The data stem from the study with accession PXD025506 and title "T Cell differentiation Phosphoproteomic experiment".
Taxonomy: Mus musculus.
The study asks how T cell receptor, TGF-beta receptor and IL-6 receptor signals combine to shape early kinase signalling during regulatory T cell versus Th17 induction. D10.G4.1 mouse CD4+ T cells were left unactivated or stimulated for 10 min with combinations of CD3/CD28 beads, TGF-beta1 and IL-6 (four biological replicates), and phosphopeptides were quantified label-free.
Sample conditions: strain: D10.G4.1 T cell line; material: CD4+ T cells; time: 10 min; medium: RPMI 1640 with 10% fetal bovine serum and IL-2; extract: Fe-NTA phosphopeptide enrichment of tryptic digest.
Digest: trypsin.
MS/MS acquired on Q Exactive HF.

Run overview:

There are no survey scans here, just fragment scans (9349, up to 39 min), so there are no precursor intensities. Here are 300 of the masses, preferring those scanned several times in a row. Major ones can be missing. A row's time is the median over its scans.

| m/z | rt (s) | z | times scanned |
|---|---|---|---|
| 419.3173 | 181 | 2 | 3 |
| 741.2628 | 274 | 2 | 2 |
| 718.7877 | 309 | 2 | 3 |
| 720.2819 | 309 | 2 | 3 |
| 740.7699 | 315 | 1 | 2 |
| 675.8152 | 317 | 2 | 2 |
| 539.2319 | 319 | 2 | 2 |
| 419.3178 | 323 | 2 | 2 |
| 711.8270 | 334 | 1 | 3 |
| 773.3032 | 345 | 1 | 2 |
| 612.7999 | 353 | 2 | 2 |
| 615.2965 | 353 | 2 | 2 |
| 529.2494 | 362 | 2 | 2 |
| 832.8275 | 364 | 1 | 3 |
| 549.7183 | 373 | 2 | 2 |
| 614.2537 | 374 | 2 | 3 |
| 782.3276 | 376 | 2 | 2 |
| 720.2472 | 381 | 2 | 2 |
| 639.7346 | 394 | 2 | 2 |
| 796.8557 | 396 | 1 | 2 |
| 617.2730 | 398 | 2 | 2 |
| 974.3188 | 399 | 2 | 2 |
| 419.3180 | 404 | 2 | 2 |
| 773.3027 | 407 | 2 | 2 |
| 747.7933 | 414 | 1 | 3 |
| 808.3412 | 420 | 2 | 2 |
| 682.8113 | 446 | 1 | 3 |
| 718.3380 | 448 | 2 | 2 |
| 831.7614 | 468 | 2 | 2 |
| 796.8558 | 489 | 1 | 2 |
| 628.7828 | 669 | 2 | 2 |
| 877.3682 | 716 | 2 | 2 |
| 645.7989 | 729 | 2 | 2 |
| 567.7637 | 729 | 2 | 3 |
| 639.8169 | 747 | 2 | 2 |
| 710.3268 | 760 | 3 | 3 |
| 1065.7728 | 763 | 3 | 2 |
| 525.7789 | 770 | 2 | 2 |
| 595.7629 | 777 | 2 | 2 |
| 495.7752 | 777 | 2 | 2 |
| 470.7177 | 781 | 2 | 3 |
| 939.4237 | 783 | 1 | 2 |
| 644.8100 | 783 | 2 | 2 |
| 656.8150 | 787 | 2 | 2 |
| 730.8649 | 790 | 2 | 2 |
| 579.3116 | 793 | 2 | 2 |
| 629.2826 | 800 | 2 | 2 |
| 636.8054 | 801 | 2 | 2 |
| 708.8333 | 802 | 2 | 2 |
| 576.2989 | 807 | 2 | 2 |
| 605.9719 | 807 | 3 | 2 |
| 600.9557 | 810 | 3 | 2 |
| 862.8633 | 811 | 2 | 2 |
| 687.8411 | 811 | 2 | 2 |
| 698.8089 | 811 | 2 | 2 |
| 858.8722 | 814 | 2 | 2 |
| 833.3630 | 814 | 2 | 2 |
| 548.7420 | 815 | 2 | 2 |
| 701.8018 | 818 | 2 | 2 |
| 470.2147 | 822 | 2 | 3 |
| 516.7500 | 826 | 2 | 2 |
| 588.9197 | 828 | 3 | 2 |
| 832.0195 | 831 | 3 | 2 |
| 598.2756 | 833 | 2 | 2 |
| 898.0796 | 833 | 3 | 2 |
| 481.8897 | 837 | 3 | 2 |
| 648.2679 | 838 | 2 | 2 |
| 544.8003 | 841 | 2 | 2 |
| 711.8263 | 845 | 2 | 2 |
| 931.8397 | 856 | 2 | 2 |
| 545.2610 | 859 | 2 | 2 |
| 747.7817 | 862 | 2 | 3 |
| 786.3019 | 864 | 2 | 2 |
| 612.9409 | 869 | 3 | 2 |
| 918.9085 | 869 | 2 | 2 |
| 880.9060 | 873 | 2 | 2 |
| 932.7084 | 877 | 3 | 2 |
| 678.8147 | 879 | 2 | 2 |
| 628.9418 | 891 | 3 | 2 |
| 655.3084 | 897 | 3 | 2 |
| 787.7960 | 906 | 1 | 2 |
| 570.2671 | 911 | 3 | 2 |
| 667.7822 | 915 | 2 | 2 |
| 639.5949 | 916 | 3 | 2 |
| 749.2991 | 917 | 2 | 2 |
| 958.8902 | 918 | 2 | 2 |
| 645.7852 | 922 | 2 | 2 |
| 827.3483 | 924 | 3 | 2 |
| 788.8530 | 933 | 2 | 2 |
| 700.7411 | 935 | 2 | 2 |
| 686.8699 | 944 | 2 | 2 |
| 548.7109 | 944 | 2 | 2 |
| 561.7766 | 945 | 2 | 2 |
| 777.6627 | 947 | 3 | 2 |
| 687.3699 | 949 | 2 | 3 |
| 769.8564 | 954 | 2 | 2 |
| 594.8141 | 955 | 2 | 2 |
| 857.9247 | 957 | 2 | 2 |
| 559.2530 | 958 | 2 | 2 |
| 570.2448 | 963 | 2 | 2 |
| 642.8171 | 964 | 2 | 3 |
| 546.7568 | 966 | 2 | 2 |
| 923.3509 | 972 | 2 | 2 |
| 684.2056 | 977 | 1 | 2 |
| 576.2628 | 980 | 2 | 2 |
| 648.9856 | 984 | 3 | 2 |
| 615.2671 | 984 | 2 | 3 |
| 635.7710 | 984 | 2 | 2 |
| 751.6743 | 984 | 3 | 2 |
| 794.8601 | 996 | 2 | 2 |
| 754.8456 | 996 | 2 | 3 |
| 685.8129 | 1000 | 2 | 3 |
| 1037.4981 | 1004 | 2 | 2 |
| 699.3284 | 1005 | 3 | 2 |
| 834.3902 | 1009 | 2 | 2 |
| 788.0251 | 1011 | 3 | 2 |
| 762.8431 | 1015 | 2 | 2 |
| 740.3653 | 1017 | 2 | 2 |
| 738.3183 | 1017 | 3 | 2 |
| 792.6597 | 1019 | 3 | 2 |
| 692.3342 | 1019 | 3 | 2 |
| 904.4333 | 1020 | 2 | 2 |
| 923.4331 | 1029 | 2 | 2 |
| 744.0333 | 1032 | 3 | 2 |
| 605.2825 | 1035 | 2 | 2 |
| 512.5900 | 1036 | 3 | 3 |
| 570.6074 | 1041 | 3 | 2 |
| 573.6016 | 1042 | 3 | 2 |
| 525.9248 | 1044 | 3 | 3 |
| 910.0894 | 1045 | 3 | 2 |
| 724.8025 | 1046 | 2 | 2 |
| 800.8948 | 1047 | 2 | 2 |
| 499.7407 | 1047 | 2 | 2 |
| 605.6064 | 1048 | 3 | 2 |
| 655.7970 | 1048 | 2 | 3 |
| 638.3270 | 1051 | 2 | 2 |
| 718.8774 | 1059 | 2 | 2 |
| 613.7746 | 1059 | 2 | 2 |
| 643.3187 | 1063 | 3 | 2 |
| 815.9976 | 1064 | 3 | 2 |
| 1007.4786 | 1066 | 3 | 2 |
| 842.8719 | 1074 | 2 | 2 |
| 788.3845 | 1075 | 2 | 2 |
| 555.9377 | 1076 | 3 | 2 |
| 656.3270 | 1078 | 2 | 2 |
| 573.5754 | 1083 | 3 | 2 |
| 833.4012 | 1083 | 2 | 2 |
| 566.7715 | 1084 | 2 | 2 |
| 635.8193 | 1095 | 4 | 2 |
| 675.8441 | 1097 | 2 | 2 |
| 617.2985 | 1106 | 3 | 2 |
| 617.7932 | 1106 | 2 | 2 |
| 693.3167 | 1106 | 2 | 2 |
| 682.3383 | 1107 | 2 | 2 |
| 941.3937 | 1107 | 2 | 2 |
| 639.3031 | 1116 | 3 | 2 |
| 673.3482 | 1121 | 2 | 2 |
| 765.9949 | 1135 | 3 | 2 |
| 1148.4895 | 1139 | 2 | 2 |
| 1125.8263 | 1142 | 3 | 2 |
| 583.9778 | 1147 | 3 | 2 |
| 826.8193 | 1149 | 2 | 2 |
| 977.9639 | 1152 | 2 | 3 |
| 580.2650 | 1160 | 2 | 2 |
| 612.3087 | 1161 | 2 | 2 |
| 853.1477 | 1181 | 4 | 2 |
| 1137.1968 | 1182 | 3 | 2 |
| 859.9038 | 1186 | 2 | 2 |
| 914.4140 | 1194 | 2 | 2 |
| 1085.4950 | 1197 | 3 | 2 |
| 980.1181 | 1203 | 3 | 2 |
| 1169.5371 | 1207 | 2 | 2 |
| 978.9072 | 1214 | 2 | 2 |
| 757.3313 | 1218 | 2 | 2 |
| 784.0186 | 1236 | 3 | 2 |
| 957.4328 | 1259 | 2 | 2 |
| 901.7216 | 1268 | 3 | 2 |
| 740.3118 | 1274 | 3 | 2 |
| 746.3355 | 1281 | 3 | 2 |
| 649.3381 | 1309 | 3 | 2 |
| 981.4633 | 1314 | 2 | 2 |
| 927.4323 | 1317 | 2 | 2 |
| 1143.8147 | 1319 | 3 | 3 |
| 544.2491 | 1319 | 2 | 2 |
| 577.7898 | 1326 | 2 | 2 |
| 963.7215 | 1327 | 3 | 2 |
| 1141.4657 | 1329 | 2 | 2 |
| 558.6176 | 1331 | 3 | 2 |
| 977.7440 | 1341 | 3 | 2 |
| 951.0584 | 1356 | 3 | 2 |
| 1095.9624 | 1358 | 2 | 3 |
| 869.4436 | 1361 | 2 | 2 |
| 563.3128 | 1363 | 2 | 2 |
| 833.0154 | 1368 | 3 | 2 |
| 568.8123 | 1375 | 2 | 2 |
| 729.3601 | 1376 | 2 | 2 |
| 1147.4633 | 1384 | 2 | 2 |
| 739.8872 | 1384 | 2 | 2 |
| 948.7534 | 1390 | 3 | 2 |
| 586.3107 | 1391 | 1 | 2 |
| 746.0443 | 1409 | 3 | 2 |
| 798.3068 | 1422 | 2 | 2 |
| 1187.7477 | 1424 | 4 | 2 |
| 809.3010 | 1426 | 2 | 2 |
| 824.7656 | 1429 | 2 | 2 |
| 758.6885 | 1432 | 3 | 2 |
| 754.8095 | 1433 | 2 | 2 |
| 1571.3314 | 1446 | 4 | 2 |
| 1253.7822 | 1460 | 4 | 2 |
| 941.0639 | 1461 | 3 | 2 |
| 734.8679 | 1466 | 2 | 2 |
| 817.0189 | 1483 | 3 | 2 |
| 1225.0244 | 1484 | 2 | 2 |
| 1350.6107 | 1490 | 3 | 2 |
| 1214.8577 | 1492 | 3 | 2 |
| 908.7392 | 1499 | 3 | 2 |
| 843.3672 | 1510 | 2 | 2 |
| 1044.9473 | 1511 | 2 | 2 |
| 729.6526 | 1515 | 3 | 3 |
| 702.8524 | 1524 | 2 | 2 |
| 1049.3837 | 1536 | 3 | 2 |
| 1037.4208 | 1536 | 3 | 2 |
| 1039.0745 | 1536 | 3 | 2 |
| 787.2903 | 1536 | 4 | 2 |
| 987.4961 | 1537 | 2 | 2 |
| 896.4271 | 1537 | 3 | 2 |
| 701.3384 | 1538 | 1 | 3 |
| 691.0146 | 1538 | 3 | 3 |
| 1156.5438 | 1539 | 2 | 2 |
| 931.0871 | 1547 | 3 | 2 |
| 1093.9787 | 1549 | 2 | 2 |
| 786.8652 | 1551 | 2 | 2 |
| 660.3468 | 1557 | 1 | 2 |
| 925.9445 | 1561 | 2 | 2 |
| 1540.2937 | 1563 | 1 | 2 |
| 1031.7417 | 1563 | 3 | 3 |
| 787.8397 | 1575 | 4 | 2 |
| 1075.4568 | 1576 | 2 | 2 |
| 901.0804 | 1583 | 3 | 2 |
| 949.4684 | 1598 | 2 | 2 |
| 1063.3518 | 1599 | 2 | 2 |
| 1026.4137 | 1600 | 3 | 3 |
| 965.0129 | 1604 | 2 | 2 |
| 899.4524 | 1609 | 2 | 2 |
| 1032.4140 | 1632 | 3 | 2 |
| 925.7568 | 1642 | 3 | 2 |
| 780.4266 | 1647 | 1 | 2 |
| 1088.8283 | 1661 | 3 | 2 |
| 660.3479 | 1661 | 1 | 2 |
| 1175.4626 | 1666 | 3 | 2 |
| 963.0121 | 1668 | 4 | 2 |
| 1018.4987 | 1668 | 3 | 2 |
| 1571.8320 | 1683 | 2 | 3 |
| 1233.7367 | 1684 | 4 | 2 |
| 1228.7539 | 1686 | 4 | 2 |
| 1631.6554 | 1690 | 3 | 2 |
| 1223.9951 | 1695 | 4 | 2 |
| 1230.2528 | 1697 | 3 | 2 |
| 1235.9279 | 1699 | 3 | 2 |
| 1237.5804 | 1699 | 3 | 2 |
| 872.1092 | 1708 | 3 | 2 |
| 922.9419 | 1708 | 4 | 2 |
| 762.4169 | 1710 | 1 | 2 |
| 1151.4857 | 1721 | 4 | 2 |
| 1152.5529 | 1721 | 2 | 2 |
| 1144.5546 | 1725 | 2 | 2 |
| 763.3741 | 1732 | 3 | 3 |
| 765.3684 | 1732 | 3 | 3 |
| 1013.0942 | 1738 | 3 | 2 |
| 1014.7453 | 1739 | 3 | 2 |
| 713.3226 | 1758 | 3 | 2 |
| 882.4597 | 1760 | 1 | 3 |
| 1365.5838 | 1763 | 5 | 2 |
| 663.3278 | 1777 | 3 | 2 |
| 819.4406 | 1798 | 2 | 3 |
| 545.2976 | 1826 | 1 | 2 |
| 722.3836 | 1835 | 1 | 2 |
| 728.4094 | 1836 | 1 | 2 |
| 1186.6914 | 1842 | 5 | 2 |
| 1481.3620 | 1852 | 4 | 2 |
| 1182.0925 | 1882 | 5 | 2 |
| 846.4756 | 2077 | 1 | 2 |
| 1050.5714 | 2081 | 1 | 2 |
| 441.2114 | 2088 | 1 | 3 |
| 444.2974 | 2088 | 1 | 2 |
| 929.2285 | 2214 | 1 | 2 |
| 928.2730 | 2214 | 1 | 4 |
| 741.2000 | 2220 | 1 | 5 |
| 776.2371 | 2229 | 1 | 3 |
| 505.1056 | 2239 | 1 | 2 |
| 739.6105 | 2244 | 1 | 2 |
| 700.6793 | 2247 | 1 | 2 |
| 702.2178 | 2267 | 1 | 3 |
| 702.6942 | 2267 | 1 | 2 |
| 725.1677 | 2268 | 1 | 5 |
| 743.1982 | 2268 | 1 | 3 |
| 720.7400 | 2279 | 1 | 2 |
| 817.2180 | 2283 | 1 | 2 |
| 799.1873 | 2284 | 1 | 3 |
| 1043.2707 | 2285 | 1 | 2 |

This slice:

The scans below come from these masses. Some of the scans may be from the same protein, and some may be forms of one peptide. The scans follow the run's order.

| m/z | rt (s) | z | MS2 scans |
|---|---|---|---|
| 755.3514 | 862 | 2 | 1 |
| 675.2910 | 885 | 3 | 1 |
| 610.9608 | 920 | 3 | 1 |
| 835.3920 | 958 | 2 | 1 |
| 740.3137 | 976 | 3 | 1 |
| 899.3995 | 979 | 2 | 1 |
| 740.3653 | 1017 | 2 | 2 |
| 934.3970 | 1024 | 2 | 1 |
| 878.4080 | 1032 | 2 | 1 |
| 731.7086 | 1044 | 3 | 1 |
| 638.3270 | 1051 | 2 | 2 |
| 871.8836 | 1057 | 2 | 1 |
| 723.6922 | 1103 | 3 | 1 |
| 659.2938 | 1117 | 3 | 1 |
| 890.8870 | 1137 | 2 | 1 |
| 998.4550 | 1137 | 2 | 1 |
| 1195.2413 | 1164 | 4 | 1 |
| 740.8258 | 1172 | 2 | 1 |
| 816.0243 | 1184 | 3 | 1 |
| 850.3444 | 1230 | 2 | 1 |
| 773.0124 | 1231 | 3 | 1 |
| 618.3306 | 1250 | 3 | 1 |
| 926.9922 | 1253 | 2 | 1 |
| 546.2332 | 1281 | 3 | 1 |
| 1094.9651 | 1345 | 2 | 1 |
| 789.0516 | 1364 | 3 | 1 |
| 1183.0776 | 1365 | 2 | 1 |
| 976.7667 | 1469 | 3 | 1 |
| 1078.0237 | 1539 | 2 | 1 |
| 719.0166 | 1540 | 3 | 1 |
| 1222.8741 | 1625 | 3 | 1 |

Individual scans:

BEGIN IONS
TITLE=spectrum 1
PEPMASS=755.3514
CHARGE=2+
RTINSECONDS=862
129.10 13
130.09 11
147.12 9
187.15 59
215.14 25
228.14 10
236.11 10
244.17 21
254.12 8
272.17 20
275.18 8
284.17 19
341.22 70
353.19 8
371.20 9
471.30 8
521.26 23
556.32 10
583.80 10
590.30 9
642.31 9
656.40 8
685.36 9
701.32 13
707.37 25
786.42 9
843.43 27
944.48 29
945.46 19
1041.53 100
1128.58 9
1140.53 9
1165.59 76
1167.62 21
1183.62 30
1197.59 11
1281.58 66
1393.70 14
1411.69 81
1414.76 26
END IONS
Proposed peptides:
* TLS(+79.97)SPTGTETNPPK (0.85)
* TLSS(+79.97)PTGTETNPPK (0.15)
Source protein: Cordon-bleu protein-like 1 (Cobll1, Q3UMF0)
Identified fragments for the leading candidate:
  147.12 y(1)
  244.17 y(2)
  341.22 y(3)
  685.36 y(6)
  843.43 y(8)
  944.48 y(9)
  1041.53 y(10)
  521.26 y(10)²⁺
  1128.58 y(11)
  215.14 b(2)
  129.10 y(1)-H2O
  130.09 y(1)-NH3
  1197.59 y(12)-H3PO4
  371.20 b(4)-H3PO4
  187.15 a(2)

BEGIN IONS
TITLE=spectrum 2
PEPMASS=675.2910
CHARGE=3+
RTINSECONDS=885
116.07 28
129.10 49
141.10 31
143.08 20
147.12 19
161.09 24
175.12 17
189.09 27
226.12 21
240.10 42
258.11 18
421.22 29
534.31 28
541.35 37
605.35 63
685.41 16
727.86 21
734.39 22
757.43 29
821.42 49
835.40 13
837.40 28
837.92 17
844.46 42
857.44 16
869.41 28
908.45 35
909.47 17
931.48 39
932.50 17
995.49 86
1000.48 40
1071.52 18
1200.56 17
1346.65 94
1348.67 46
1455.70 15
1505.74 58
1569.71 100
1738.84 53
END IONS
Proposed peptides:
* STS(+79.97)VDDTDKSSSEAIM(+15.99)VR (0.80)
* STSVDDT(+79.97)DKSSSEAIM(+15.99)VR (0.15)
Source protein: Cordon-bleu protein-like 1 (Cobll1, Q3UMF0)
Identified fragments for the leading candidate:
  175.12 y(1)
  421.22 y(3)
  534.31 y(4)
  605.35 y(5)
  734.39 y(6)
  821.42 y(7)
  908.45 y(8)
  995.49 y(9)
  1569.71 y(14)
  189.09 b(2)
  541.35 y(5)-CH4SO
  844.46 y(8)-CH4SO
  931.48 y(9)-CH4SO
  869.41 y(16)-H3PO4²⁺
  161.09 a(2)

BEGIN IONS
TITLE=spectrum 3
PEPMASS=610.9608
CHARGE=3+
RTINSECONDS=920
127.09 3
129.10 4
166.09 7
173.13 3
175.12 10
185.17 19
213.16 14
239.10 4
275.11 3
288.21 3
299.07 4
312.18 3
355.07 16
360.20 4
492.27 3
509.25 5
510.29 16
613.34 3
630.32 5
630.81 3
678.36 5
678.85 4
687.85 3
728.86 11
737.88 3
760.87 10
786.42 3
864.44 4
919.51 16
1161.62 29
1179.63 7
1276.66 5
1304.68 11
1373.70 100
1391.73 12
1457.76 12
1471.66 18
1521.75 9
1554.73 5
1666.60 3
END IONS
Proposed peptides:
* IVM(+15.99)PDLEPSRS(+79.97)PTHR (0.85)
* IVM(+15.99)PDLEPS(+79.97)RSPTHR (0.10)
Source protein: NK-tumor recognition protein (Nktr, P30415)
Identified fragments for the leading candidate:
  175.12 y(1)
  312.18 y(2)
  510.29 y(4)
  509.25 y(8)²⁺
  1471.66 y(12)
  213.16 b(2)
  360.20 b(3)
  492.27 y(4)-H2O
  919.51 y(8)-H3PO4
  1161.62 y(10)-H3PO4
  1276.66 y(11)-H3PO4
  1373.70 y(12)-H3PO4
  1554.73 y(13)-CH4SO
  760.87 y(13)-H3PO4²⁺
  185.17 a(2)

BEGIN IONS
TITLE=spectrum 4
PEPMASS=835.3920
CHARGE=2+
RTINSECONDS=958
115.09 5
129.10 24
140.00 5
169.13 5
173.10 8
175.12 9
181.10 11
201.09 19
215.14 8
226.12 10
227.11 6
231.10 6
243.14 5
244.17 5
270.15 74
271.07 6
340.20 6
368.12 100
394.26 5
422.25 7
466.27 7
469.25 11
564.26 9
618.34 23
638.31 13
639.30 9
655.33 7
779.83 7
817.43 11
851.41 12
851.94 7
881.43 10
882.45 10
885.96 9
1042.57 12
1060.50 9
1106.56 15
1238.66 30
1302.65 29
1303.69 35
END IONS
Proposed peptides:
* GGKPEPPAM(+15.99)PQPVPT(+79.97)A (0.90)
Source protein: Small ribosomal subunit protein uS3 (Rps3, P62908)
Identified fragments:
  271.07 y(2)
  368.12 y(3)
  340.20 b(4)
  469.25 b(5)
  881.43 b(9)
  1106.56 b(11)
  1302.65 b(13)
  173.10 y(2)-H3PO4
  270.15 y(3)-H3PO4
  466.27 y(5)-H3PO4
  226.12 b(3)-NH3
  817.43 b(9)-CH4SO
  1238.66 b(13)-CH4SO
  227.11 PE internal

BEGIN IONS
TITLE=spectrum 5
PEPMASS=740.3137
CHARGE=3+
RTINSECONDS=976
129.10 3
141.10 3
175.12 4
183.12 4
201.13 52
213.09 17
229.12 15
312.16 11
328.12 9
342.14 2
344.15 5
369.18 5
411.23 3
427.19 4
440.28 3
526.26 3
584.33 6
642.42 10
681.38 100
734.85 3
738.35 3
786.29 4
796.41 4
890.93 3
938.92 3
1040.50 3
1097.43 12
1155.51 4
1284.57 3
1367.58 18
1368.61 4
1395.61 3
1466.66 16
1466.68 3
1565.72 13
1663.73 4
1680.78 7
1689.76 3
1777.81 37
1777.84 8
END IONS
Proposed peptides:
* DLDPDVVT(+79.97)EDEDDPGSHKR (0.99)
Source protein: Bromodomain adjacent to zinc finger domain protein 1A (Baz1a, O88379)
Identified fragments:
  175.12 y(1)
  440.28 y(3)
  584.33 y(5)
  681.38 y(6)
  796.41 y(7)
  1040.50 y(9)
  1155.51 y(10)
  1284.57 y(11)
  1663.73 y(14)
  229.12 b(2)
  344.15 b(3)
  1367.58 y(12)-H3PO4
  1466.66 y(13)-H3PO4
  1565.72 y(14)-H3PO4
  1680.78 y(15)-H3PO4
  1777.81 y(16)-H3PO4
  201.13 a(2)
  213.09 DP internal
  312.16 PDV internal
  328.12 DPD internal
  411.23 PDVV internal
  427.19 DPDV internal

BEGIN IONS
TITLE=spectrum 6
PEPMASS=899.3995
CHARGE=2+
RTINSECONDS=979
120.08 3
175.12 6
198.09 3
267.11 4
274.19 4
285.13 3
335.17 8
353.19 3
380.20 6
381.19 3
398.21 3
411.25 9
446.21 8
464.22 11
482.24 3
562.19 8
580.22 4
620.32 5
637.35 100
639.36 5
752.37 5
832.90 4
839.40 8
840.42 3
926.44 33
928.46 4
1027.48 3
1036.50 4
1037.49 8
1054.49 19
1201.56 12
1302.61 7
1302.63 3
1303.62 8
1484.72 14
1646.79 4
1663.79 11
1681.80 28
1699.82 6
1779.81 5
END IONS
Proposed peptides:
* QSS(+79.97)LTFQSSDPEHVR (0.55)
* QS(+79.97)SLTFQSSDPEHVR (0.45)
Source protein: Cordon-bleu protein-like 1 (Cobll1, Q3UMF0)
Identified fragments for the leading candidate:
  175.12 y(1)
  274.19 y(2)
  411.25 y(3)
  637.35 y(5)
  752.37 y(6)
  839.40 y(7)
  926.44 y(8)
  1054.49 y(9)
  1201.56 y(10)
  1302.61 y(11)
  620.32 y(5)-NH3
  1484.72 y(13)-H3PO4
  464.22 TFQS internal
  120.08 Imm-F
  1303.62 y(11)+i

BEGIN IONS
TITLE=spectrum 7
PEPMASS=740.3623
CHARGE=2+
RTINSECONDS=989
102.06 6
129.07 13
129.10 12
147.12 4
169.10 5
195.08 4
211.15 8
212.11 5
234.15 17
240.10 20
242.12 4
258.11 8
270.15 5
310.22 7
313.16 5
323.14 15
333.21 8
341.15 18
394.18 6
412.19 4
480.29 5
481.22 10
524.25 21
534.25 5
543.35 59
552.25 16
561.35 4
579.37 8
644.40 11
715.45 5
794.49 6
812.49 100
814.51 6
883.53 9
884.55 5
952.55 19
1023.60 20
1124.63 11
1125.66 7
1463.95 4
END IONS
Proposed peptides:
* EQTAS(+79.97)APATPLVSK (0.98)
Source protein: Cordon-bleu protein-like 1 (Cobll1, Q3UMF0)
Identified fragments:
  147.12 y(1)
  234.15 y(2)
  333.21 y(3)
  543.35 y(5)
  644.40 y(6)
  715.45 y(7)
  812.49 y(8)
  883.53 y(9)
  258.11 b(2)
  129.10 y(1)-H2O
  794.49 y(8)-H2O
  952.55 y(10)-H3PO4
  1023.60 y(11)-H3PO4
  1124.63 y(12)-H3PO4
  240.10 b(2)-H2O
  341.15 b(3)-H2O
  412.19 b(4)-H2O
  102.06 a(1)
  169.10 AP internal
  211.15 PL internal

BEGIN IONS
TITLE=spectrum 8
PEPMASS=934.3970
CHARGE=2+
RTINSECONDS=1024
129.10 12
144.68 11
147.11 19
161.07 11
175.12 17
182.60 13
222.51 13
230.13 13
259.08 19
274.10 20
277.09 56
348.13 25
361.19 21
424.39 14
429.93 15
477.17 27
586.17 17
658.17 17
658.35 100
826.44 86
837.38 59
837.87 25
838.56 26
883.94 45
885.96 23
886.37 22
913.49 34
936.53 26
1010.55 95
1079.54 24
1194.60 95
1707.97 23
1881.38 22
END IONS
Proposed peptides:
* M(+15.99)EAEVDS(+79.97)PSPAPSLGER (0.99)
Source protein: Chromodomain helicase DNA binding protein 3 (Chd3, B1AR17)
Identified fragments:
  175.12 y(1)
  361.19 y(3)
  658.35 y(6)
  826.44 y(8)
  913.49 y(9)
  1010.55 y(10)
  277.09 b(2)
  348.13 b(3)
  477.17 b(4)
  1079.54 y(11)-H3PO4
  1194.60 y(12)-H3PO4
  259.08 b(2)-H2O

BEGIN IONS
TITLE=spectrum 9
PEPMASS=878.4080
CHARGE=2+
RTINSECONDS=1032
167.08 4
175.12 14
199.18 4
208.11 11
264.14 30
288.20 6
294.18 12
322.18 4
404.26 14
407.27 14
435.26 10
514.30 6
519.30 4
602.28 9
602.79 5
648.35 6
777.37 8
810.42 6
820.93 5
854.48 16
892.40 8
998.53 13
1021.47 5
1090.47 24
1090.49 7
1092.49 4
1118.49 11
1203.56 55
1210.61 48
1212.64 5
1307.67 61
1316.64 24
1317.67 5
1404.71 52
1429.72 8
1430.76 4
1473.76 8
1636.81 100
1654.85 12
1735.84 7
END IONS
Proposed peptides:
* S(+79.97)PSPPPDGSPAATPEIR (0.90)
* SPS(+79.97)PPPDGSPAATPEIR (0.10)
Source protein: Myc box-dependent-interacting protein 1 (Bin1, O08539)
Identified fragments for the leading candidate:
  175.12 y(1)
  288.20 y(2)
  514.30 y(4)
  854.48 y(8)
  998.53 y(10)
  1210.61 y(12)
  1307.67 y(13)
  1404.71 y(14)
  167.08 b(2)-H3PO4

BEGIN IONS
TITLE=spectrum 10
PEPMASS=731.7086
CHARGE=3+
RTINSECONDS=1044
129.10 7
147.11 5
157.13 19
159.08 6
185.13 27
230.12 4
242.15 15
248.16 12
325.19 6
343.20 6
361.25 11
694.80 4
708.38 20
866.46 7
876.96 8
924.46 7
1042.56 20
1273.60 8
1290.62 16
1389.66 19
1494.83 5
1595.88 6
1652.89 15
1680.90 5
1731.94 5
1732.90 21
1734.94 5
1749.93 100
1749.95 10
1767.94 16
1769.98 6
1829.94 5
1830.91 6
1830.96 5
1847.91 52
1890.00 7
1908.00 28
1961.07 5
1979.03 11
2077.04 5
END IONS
Proposed peptides: no peptide assigned

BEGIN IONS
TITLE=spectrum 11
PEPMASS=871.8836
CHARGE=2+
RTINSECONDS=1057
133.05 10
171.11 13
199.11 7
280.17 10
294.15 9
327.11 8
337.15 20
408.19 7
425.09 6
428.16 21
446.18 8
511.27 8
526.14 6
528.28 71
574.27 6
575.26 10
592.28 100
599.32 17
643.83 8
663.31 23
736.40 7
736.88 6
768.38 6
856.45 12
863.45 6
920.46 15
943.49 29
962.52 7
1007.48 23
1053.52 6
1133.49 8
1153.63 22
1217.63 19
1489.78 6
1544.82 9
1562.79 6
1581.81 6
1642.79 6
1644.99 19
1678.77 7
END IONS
Proposed peptides:
* TPC(+57.02)S(+79.97)PLSGSLAPSNM(+15.99)K (0.99)
Source protein: Antigen peptide transporter 1 (Tap1, P21958)
Identified fragments:
  294.15 y(2)
  408.19 y(3)
  592.28 y(5)
  663.31 y(6)
  863.45 y(8)
  920.46 y(9)
  1007.48 y(10)
  1217.63 y(12)
  199.11 b(2)
  526.14 b(4)
  528.28 y(5)-CH4SO
  574.27 y(5)-H2O
  575.26 y(5)-NH3
  599.32 y(6)-CH4SO
  943.49 y(10)-CH4SO
  1153.63 y(12)-CH4SO
  643.83 y(13)-H3PO4²⁺
  428.16 b(4)-H3PO4
  1053.52 b(11)-H3PO4
  1133.49 b(11)-H2O
  171.11 a(2)
  425.09 PC(+57.02)S(+79.97) internal
  133.05 Imm-C(cam)

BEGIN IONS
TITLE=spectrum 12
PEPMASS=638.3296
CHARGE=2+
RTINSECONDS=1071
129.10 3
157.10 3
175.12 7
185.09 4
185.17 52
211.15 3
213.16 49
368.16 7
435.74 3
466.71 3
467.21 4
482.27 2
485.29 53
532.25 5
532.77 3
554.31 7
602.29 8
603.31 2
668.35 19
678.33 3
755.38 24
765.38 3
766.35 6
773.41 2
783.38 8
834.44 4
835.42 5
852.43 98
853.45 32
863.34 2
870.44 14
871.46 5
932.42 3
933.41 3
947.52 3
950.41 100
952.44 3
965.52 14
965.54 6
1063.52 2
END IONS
Proposed peptides:
* LVLPSNS(+79.97)PNVR (0.99)
Source protein: Centromere protein C (Cenpc, P49452)
Identified fragments:
  175.12 y(1)
  485.29 y(4)
  950.41 y(8)
  532.25 y(9)²⁺
  213.16 b(2)
  554.31 y(5)-H3PO4
  668.35 y(6)-H3PO4
  755.38 y(7)-H3PO4
  852.43 y(8)-H3PO4
  965.52 y(9)-H3PO4
  185.17 a(2)
  157.10 PS-CO internal
  185.09 PS internal

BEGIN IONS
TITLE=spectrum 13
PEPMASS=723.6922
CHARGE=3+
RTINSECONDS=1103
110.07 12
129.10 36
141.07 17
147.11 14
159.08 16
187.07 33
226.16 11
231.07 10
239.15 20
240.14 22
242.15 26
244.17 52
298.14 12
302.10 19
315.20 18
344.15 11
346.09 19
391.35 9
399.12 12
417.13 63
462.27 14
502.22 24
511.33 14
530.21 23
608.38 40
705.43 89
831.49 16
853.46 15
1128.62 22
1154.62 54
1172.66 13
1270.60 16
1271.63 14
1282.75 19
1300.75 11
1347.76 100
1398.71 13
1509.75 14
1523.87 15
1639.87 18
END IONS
Proposed peptides:
* ADDDIIQKPAETS(+79.97)PPPVAPK (0.85)
* ADDDIIQKPAET(+79.97)SPPPVAPK (0.15)
Source protein: Cordon-bleu protein-like 1 (Cobll1, Q3UMF0)
Identified fragments for the leading candidate:
  147.11 y(1)
  244.17 y(2)
  315.20 y(3)
  511.33 y(5)
  608.38 y(6)
  705.43 y(7)
  1398.71 y(13)
  1639.87 y(15)
  187.07 b(2)
  302.10 b(3)
  417.13 b(4)
  530.21 b(5)
  129.10 y(1)-H2O
  1300.75 y(13)-H3PO4
  1509.75 y(14)-NH3
  159.08 a(2)
  502.22 a(5)
  242.15 IQ internal
  298.14 PAE internal
  346.09 DDD internal
  462.27 PPPVA internal

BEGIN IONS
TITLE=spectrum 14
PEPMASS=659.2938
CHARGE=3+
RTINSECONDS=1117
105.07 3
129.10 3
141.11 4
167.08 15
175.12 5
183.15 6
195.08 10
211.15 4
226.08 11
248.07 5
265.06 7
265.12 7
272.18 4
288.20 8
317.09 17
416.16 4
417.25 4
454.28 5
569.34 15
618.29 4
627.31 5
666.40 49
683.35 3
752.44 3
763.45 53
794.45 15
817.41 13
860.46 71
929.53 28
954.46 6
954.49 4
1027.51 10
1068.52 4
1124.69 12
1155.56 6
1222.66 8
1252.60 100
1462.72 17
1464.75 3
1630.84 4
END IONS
Proposed peptides:
* SC(+57.02)S(+79.97)VPLPSNHGEVDELR (0.95)
Source protein: Patatin-like phospholipase domain-containing protein 7 (Pnpla7, A2AJ88)
Identified fragments:
  175.12 y(1)
  288.20 y(2)
  417.25 y(3)
  817.41 y(7)
  954.46 y(8)
  1068.52 y(9)
  1155.56 y(10)
  1252.60 y(11)
  683.35 y(12)²⁺
  1462.72 y(13)
  248.07 b(2)
  618.29 y(11)-NH3²⁺
  1630.84 y(15)-H3PO4
  317.09 b(3)-H3PO4
  416.16 b(4)-H3PO4

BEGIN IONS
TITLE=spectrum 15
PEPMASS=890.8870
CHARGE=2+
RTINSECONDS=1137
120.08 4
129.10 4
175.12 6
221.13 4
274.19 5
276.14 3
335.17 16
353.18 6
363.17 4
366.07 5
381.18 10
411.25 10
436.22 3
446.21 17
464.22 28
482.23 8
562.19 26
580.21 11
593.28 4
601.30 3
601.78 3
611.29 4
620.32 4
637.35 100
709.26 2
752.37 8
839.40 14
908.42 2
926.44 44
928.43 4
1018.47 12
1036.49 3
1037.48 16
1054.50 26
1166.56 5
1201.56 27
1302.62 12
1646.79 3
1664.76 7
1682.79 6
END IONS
Proposed peptides:
* (-17.03)-QS(+79.97)SLTFQSSDPEHVR (0.50)
* (-17.03)-QSS(+79.97)LTFQSSDPEHVR (0.45)
Source protein: Cordon-bleu protein-like 1 (Cobll1, Q3UMF0)
Identified fragments for the leading candidate:
  175.12 y(1)
  274.19 y(2)
  411.25 y(3)
  637.35 y(5)
  752.37 y(6)
  839.40 y(7)
  926.44 y(8)
  1054.50 y(9)
  1201.56 y(10)
  1302.62 y(11)
  366.07 b(3)
  580.21 b(5)
  620.32 y(5)-NH3
  908.42 y(8)-H2O
  1036.49 y(9)-H2O
  1037.48 y(9)-NH3
  381.18 b(4)-H3PO4
  482.23 b(5)-H3PO4
  562.19 b(5)-H2O
  709.26 b(6)-H2O
  276.14 FQ internal
  363.17 FQS internal
  464.22 TFQS internal
  120.08 Imm-F

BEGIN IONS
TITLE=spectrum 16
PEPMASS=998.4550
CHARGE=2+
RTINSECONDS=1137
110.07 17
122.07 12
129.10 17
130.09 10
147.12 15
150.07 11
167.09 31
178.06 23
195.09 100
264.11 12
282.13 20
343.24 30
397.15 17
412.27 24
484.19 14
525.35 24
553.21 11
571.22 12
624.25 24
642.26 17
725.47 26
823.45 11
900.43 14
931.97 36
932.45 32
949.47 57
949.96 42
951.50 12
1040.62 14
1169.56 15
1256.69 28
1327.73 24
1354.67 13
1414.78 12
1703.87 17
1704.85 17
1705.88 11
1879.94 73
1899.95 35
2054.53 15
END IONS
Proposed peptides:
* GHSDSSASESEVSLLS(+79.97)PVK (0.90)
Source protein: Serine/threonine-protein phosphatase 4 regulatory subunit 2 (Ppp4r2, Q0VGB7)
Identified fragments:
  147.12 y(1)
  343.24 y(3)
  823.45 y(7)
  1354.67 y(12)
  195.09 b(2)
  282.13 b(3)
  397.15 b(4)
  484.19 b(5)
  571.22 b(6)
  642.26 b(7)
  129.10 y(1)-H2O
  130.09 y(1)-NH3
  412.27 y(4)-H3PO4
  525.35 y(5)-H3PO4
  725.47 y(7)-H3PO4
  1040.62 y(10)-H3PO4
  1256.69 y(12)-H3PO4
  1327.73 y(13)-H3PO4
  1414.78 y(14)-H3PO4
  1703.87 y(17)-H3PO4
  264.11 b(3)-H2O
  553.21 b(6)-H2O
  624.25 b(7)-H2O
  167.09 a(2)
  949.47 parent-H3PO4²⁺
  110.07 Imm-H

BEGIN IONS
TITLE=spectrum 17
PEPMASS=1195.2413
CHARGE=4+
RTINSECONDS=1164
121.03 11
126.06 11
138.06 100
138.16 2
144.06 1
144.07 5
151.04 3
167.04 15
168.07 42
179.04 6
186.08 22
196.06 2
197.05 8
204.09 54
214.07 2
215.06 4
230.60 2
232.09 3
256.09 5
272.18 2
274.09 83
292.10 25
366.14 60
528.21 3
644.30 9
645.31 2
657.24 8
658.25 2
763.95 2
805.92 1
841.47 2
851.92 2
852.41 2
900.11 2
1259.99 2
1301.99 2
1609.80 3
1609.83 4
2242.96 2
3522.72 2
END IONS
Proposed peptides: unassigned

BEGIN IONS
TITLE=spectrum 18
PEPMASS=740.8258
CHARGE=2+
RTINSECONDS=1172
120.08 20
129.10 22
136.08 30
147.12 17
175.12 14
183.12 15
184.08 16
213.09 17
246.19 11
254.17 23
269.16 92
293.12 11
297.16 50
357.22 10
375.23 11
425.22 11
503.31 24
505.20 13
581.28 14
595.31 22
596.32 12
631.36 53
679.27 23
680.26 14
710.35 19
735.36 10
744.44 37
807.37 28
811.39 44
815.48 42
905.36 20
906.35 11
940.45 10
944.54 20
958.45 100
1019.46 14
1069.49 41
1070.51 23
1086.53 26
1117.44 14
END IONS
Proposed peptides:
* NS(+79.97)IQFTDGYEVK (0.90)
Source protein: Ribosomal protein S6 kinase alpha-3 (Rps6ka3, P18654)
Identified fragments:
  147.12 y(1)
  595.31 y(5)
  811.39 y(7)
  958.45 y(8)
  129.10 y(1)-H2O
  940.45 y(8)-H2O
  1069.49 y(9)-NH3
  297.16 b(3)-H3PO4
  120.08 Imm-F
  136.08 Imm-Y

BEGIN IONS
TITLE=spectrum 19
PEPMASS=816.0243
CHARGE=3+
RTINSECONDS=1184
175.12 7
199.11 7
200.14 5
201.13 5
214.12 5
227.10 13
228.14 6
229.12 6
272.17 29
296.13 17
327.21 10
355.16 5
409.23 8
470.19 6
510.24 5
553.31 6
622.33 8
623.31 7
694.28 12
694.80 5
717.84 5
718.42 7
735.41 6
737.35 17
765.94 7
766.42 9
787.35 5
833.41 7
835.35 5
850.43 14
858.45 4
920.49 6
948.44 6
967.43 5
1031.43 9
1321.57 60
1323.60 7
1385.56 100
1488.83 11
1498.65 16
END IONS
Proposed peptides:
* LDS(+79.97)PEVNIIPEQDEC(+57.02)M(+15.99)AHPR (0.90)
Source protein: NK-tumor recognition protein (Nktr, P30415)
Identified fragments:
  175.12 y(1)
  272.17 y(2)
  409.23 y(3)
  1385.56 y(11)
  1498.65 y(12)
  229.12 b(2)
  1321.57 y(11)-CH4SO
  623.31 b(6)-H3PO4
  737.35 b(7)-H3PO4
  850.43 b(8)-H3PO4
  201.13 a(2)
  199.11 PE-CO internal
  200.14 NI-CO internal
  227.10 PE internal
  228.14 NI internal
  355.16 PEQ internal
  470.19 PEQD internal

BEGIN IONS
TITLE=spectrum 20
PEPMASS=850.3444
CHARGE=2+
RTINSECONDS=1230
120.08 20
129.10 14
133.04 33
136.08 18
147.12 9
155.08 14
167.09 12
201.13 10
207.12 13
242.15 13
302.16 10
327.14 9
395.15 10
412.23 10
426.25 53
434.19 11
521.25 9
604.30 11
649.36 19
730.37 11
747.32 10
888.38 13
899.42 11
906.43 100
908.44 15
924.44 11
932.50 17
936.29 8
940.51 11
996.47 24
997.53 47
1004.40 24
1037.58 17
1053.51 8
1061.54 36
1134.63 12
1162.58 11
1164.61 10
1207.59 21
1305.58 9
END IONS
Proposed peptides:
* SFC(+57.02)PGFPC(+57.02)PGS(+79.97)PGPR (0.90)
Source protein: Transmembrane channel-like protein 8 (Tmc8, Q7TN58)
Identified fragments:
  426.25 y(4)
  747.32 y(7)
  1004.40 y(9)
  395.15 b(3)
  906.43 y(9)-H3PO4
  1053.51 y(10)-H3PO4
  120.08 Imm-F
  133.04 Imm-C(cam)

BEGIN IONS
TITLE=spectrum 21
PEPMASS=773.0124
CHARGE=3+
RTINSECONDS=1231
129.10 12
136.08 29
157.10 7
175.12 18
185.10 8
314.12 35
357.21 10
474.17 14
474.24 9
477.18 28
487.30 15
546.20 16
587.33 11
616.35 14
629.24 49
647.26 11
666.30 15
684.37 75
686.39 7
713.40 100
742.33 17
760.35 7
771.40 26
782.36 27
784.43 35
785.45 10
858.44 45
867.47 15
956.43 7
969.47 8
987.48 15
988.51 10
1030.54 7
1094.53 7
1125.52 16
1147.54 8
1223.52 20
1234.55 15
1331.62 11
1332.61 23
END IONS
Proposed peptides:
* KAYS(+79.97)FC(+57.02)GTVEYM(+15.99)APEVVNR (0.45)
* KAYSFC(+57.02)GT(+79.97)VEYM(+15.99)APEVVNR (0.35)
* KAY(+79.97)SFC(+57.02)GTVEYM(+15.99)APEVVNR (0.10)
Source protein: Ribosomal protein S6 kinase alpha-3 (Rps6ka3, P18654) (or a close relative)
Identified fragments for the leading candidate:
  175.12 y(1)
  487.30 y(4)
  713.40 y(6)
  784.43 y(7)
  1094.53 y(9)
  867.47 y(8)-CH4SO
  1030.54 y(9)-CH4SO
  136.08 Imm-Y

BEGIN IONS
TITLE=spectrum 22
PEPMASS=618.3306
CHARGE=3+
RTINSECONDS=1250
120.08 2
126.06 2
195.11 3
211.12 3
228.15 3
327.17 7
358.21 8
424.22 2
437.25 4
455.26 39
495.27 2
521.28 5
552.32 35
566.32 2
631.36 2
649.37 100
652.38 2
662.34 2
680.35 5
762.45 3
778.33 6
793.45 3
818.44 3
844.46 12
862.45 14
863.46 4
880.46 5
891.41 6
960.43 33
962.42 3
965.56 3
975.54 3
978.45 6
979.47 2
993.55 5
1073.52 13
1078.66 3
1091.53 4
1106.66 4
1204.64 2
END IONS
Proposed peptides:
* ARPTS(+79.97)AGGLSLLPPPPGGK (0.65)
* ARPT(+79.97)SAGGLSLLPPPPGGK (0.30)
Source protein: Adaptin ear-binding coat-associated protein 2 (Necap2, Q9D1J1)
Identified fragments for the leading candidate:
  358.21 y(4)
  455.26 y(5)
  552.32 y(6)
  649.37 y(7)
  762.45 y(8)
  228.15 b(2)
  778.33 b(8)
  891.41 b(9)
  978.45 b(10)
  1091.53 b(11)
  495.27 b(5)-H3PO4
  680.35 b(8)-H3PO4
  880.46 b(10)-H3PO4
  960.43 b(10)-H2O
  993.55 b(11)-H3PO4
  1073.52 b(11)-H2O
  195.11 PP internal

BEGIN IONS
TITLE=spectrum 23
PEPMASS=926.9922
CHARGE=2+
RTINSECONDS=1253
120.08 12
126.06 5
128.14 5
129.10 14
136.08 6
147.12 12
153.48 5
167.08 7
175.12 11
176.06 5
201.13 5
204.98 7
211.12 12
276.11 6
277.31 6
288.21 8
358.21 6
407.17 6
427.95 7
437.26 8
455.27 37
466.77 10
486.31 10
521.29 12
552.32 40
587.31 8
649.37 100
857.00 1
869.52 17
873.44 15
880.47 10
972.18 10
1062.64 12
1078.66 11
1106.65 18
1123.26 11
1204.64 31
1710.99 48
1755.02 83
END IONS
Proposed peptides:
* ARPTSAGGLS(+79.97)LLPPPPGGK (0.50)
* ARPTS(+79.97)AGGLSLLPPPPGGK (0.30)
* ARPT(+79.97)SAGGLSLLPPPPGGK (0.10)
Source protein: Adaptin ear-binding coat-associated protein 2 (Necap2, Q9D1J1)
Identified fragments for the leading candidate:
  147.12 y(1)
  358.21 y(4)
  455.27 y(5)
  552.32 y(6)
  649.37 y(7)
  1204.64 b(12)
  129.10 y(1)-H2O
  211.12 b(2)-NH3
  880.47 b(10)-H3PO4
  1106.65 b(12)-H3PO4

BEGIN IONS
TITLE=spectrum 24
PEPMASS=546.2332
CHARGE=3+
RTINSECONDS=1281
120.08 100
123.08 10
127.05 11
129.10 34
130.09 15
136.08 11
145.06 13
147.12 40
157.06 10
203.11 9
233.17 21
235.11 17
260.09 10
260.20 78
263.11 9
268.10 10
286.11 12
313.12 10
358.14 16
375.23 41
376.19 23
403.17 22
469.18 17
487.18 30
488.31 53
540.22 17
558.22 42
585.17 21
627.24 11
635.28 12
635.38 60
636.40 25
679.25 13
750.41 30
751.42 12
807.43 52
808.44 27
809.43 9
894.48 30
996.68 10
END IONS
Proposed peptides:
* S(+79.97)NSSEASSGDFLDLK (0.60)
* SNS(+79.97)SEASSGDFLDLK (0.20)
* SNSS(+79.97)EASSGDFLDLK (0.15)
Source protein: Jupiter microtubule associated homolog 1 (Jpt1, P97825)
Identified fragments for the leading candidate:
  260.20 y(2)
  375.23 y(3)
  488.31 y(4)
  635.38 y(5)
  750.41 y(6)
  807.43 y(7)
  130.09 y(1)-NH3
  487.18 b(5)-H3PO4
  558.22 b(6)-H3PO4
  376.19 DFL internal
  120.08 Imm-F

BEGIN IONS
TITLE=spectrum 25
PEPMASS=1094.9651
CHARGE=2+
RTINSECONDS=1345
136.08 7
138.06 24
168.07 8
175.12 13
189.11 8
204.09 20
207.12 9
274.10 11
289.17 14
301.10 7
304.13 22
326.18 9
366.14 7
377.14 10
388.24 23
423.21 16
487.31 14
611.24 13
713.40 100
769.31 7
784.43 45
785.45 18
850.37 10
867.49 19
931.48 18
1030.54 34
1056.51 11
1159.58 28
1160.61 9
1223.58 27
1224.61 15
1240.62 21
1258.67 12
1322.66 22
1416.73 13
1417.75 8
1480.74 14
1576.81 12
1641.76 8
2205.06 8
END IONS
Proposed peptides:
* AYS(+79.97)FC(+57.02)GTVEYM(+15.99)APEVVNR (0.85)
* other (0.15)
Source protein: Ribosomal protein S6 kinase alpha-3 (Rps6ka3, P18654) (or a close relative)
Identified fragments:
  175.12 y(1)
  289.17 y(2)
  388.24 y(3)
  487.31 y(4)
  713.40 y(6)
  784.43 y(7)
  931.48 y(8)
  1223.58 y(10)
  1322.66 y(11)
  1480.74 y(13)
  1030.54 y(9)-CH4SO
  1159.58 y(10)-CH4SO
  1416.73 y(13)-CH4SO
  304.13 b(3)-H3PO4
  611.24 b(5)-H3PO4
  769.31 b(7)-H3PO4
  207.12 a(2)
  136.08 Imm-Y

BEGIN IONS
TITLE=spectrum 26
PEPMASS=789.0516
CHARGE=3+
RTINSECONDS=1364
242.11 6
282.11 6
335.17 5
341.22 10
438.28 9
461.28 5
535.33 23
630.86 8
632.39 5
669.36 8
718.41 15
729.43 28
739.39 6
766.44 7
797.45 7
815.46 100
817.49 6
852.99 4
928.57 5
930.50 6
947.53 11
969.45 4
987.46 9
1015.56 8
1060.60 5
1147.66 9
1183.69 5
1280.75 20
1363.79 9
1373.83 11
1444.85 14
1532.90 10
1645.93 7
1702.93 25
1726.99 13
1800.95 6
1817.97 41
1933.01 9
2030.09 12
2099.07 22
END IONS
Proposed peptides:
* GDGGSTTGLSAT(+79.97)PPASLPGSLTNVK (0.40)
* GDGGSTTGLS(+79.97)ATPPASLPGSLTNVK (0.20)
* GDGGST(+79.97)TGLSATPPASLPGSLTNVK (0.10)
* GDGGSTT(+79.97)GLSATPPASLPGSLTNVK (0.10)
* other (0.20)
Source protein: Serine/threonine-protein kinase B-raf (Braf, P28028), if the peptide is right
Identified fragments for the leading candidate:
  461.28 y(4)
  928.57 y(9)
  1183.69 y(12)
  1280.75 y(13)
  1363.79 y(14)-H3PO4
  947.53 y(20)-H3PO4²⁺
  987.46 b(12)-H3PO4

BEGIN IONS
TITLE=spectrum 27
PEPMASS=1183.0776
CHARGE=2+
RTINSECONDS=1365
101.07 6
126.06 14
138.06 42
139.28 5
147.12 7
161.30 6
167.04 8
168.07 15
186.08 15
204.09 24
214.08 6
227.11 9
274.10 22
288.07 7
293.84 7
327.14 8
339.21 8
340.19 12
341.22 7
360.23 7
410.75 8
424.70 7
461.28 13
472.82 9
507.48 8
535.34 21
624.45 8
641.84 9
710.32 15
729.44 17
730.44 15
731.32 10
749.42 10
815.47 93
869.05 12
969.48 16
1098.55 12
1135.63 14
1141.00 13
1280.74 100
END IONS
Proposed peptides:
* GDGGSTTGLSAT(+79.97)PPASLPGSLTNVK (0.25)
* GDGGSTTGLS(+79.97)ATPPASLPGSLTNVK (0.20)
* GDGGS(+79.97)TTGLSATPPASLPGSLTNVK (0.05)
* other (0.50)
Source protein: Serine/threonine-protein kinase B-raf (Braf, P28028), if the peptide is right
Identified fragments for the leading candidate:
  147.12 y(1)
  360.23 y(3)
  815.47 y(8)
  1280.74 y(13)

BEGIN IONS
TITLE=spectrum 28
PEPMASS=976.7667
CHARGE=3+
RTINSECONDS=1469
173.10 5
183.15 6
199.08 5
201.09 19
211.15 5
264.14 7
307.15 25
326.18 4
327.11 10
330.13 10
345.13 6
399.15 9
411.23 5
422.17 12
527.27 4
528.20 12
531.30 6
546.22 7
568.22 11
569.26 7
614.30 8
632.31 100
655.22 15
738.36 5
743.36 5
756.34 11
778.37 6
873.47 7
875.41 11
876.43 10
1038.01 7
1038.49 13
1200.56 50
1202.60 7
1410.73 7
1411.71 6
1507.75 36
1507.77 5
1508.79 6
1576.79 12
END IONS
Proposed peptides:
* AEESEPLPSC(+57.02)PGS(+79.97)PPLPDDLQPLDC(+57.02)K (0.65)
* AEESEPLPS(+79.97)C(+57.02)PGSPPLPDDLQPLDC(+57.02)K (0.20)
Source protein: STAGA complex 65 subunit gamma (Supt7l, Q9CZV5)
Identified fragments for the leading candidate:
  307.15 y(2)
  422.17 y(3)
  632.31 y(5)
  1200.56 y(10)
  1507.75 y(13)
  201.09 b(2)
  330.13 b(3)
  756.34 b(7)
  614.30 y(5)-H2O
  399.15 b(4)-H2O
  528.20 b(5)-H2O
  173.10 a(2)
  569.26 PDDLQ internal

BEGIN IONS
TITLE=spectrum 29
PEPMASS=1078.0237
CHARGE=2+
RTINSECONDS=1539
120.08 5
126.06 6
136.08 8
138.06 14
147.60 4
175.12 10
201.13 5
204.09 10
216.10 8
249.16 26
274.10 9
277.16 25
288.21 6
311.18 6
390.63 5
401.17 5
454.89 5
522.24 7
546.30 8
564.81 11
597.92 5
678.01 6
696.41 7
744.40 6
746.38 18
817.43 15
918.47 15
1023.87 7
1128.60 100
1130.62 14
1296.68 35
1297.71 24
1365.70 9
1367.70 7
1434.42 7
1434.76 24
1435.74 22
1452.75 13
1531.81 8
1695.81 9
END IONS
Proposed peptides:
* YLLSQSS(+79.97)PAPLTAAEEELR (0.85)
* other (0.15)
Source protein: Twinfilin-1 (Twf1, Q91YR1)
Identified fragments:
  175.12 y(1)
  288.21 y(2)
  546.30 y(4)
  746.38 y(6)
  918.47 y(8)
  1128.60 y(10)
  564.81 y(10)²⁺
  1296.68 y(12)
  277.16 b(2)
  1365.70 y(13)-H3PO4
  1452.75 y(14)-H3PO4
  249.16 a(2)
  201.13 LS internal
  216.10 SQ internal
  401.17 AAEE internal
  136.08 Imm-Y

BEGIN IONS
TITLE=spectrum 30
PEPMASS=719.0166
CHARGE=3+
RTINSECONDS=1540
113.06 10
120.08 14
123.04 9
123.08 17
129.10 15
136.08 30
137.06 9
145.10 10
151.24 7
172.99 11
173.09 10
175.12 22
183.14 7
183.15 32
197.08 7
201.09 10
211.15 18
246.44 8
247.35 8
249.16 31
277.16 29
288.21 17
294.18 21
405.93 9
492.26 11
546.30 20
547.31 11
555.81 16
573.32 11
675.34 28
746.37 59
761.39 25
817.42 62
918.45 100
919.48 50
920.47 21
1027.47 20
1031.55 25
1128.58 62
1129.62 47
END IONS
Same neutral mass as scan 29, in a different charge state and at about the same time. Shared peaks include that scan's b(2), y(1), y(2), y(4), y(6), y(8) and y(10).
Proposed peptides:
* YLLSQSS(+79.97)PAPLTAAEEELR (0.60)
* YLLSQS(+79.97)SPAPLTAAEEELR (0.25)
* YLLS(+79.97)QSSPAPLTAAEEELR (0.15)
Source protein: Twinfilin-1 (Twf1, Q91YR1)
Identified fragments for the leading candidate:
  175.12 y(1)
  288.21 y(2)
  546.30 y(4)
  675.34 y(5)
  746.37 y(6)
  817.42 y(7)
  918.45 y(8)
  1031.55 y(9)
  1128.58 y(10)
  277.16 b(2)
  1027.47 b(9)
  555.81 y(10)-H2O²⁺
  761.39 b(7)-H3PO4
  249.16 a(2)
  145.10 TA-CO internal
  173.09 TA internal
  183.15 PL-CO internal
  201.09 AE internal
  211.15 PL internal
  136.08 Imm-Y

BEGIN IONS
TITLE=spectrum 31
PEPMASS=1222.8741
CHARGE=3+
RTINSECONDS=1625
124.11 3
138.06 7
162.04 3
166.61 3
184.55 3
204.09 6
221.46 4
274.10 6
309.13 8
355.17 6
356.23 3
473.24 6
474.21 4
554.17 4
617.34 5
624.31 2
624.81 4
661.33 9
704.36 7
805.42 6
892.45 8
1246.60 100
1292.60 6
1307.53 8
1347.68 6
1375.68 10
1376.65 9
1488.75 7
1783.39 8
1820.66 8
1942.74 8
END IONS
Proposed peptides:
* EGS(+79.97)AFEDDDM(+15.99)LVSTSASNLLLEPEQSTSNLNEK (0.30)
* EGSAFEDDDM(+15.99)LVSTS(+79.97)ASNLLLEPEQSTSNLNEK (0.10)
* EGSAFEDDDM(+15.99)LVSTSAS(+79.97)NLLLEPEQSTSNLNEK (0.10)
* EGSAFEDDDM(+15.99)LVS(+79.97)TSASNLLLEPEQSTSNLNEK (0.05)
* other (0.45)
Source protein: Double-strand-break repair protein rad21 homolog (Rad21, Q61550), if the peptide is right
Identified fragments for the leading candidate:
  617.34 y(5)
  704.36 y(6)
  892.45 y(8)
  1246.60 y(11)
  554.17 b(5)-H2O
  1307.53 b(12)-H3PO4
  1820.66 b(17)-H2O

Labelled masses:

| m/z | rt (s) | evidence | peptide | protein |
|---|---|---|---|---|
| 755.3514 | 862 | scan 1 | TLS(+79.97)SPTGTETNPPK (site uncertain) | Cobll1 |
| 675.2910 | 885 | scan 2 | STS(+79.97)VDDTDKSSSEAIM(+15.99)VR (site uncertain) | Cobll1 |
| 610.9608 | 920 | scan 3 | IVM(+15.99)PDLEPSRS(+79.97)PTHR (site uncertain) | Nktr |
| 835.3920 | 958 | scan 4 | GGKPEPPAM(+15.99)PQPVPT(+79.97)A | Rps3 |
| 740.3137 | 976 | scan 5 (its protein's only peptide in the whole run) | DLDPDVVT(+79.97)EDEDDPGSHKR | Baz1a (rests on one peptide) |
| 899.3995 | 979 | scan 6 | QSS(+79.97)LTFQSSDPEHVR (site uncertain) | Cobll1 |
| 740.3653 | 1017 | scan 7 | EQTAS(+79.97)APATPLVSK | Cobll1 |
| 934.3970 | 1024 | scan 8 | M(+15.99)EAEVDS(+79.97)PSPAPSLGER | Chd3 |
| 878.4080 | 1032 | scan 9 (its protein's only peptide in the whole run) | S(+79.97)PSPPPDGSPAATPEIR (site uncertain) | Bin1 (rests on one peptide) |
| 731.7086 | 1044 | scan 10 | no label | - |
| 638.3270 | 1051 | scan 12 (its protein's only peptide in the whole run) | LVLPSNS(+79.97)PNVR | Cenpc (rests on one peptide) |
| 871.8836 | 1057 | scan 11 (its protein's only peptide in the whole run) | TPC(+57.02)S(+79.97)PLSGSLAPSNM(+15.99)K | Tap1 (rests on one peptide) |
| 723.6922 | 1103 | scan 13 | ADDDIIQKPAETS(+79.97)PPPVAPK (site uncertain) | Cobll1 |
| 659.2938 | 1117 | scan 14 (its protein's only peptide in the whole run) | SC(+57.02)S(+79.97)VPLPSNHGEVDELR | Pnpla7 (rests on one peptide) |
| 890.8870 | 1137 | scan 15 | (-17.03)-QS(+79.97)SLTFQSSDPEHVR (site uncertain) | Cobll1 |
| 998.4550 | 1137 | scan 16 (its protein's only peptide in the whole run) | GHSDSSASESEVSLLS(+79.97)PVK | Ppp4r2 (rests on one peptide) |
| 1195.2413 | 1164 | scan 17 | no label | - |
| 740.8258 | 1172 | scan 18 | NS(+79.97)IQFTDGYEVK | Rps6ka3 |
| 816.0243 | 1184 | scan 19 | LDS(+79.97)PEVNIIPEQDEC(+57.02)M(+15.99)AHPR | Nktr |
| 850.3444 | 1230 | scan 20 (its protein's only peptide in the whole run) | SFC(+57.02)PGFPC(+57.02)PGS(+79.97)PGPR | Tmc8 (rests on one peptide) |
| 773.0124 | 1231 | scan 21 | KAYS(+79.97)FC(+57.02)GTVEYM(+15.99)APEVVNR (site uncertain) | Rps6ka3 (or a close relative) |
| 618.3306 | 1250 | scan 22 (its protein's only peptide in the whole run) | ARPTS(+79.97)AGGLSLLPPPPGGK (site uncertain) | Necap2 (rests on one peptide) |
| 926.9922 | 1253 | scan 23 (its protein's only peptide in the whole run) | ARPTSAGGLS(+79.97)LLPPPPGGK (site uncertain) | Necap2 (rests on one peptide) |
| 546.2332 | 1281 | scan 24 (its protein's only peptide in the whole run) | S(+79.97)NSSEASSGDFLDLK (site uncertain) | Jpt1 (rests on one peptide) |
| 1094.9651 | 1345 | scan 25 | AYS(+79.97)FC(+57.02)GTVEYM(+15.99)APEVVNR | Rps6ka3 (or a close relative) |
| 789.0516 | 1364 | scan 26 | GDGGSTTGLSAT(+79.97)PPASLPGSLTNVK (only a guess) | Braf, if the peptide is right |
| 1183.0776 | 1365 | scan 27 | GDGGSTTGLSAT(+79.97)PPASLPGSLTNVK (only a guess) | Braf, if the peptide is right |
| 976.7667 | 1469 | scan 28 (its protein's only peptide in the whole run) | AEESEPLPSC(+57.02)PGS(+79.97)PPLPDDLQPLDC(+57.02)K (site uncertain) | Supt7l (rests on one peptide) |
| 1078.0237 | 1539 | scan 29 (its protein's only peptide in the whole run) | YLLSQSS(+79.97)PAPLTAAEEELR | Twf1 (rests on one peptide) |
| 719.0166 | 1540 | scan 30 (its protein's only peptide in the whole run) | YLLSQSS(+79.97)PAPLTAAEEELR (site uncertain) | Twf1 (rests on one peptide) |
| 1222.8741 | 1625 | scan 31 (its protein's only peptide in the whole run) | EGS(+79.97)AFEDDDM(+15.99)LVSTSASNLLLEPEQSTSNLNEK (only a guess) | Rad21, if the peptide is right (rests on one peptide) |

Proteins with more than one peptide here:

- Scans 1, 2, 6, 7, 13 and 15: 5 peptides of Cordon-bleu protein-like 1 (Cobll1, Q3UMF0). These scans cover residues 296-309, 364-381, 894-907, 1016-1035 and 1213-1227 of its 1273 residues.
- Scans 3 and 19: 2 peptides of NK-tumor recognition protein (Nktr, P30415). These scans cover residues 460-474 and 1146-1165 of its 1453 residues.
- Scans 18, 21 and 25: 3 peptides of Ribosomal protein S6 kinase alpha-3 (Rps6ka3, P18654). These scans cover residues 224-242 and 414-425 of its 740 residues. 2 of the peptides could also come from a close relative.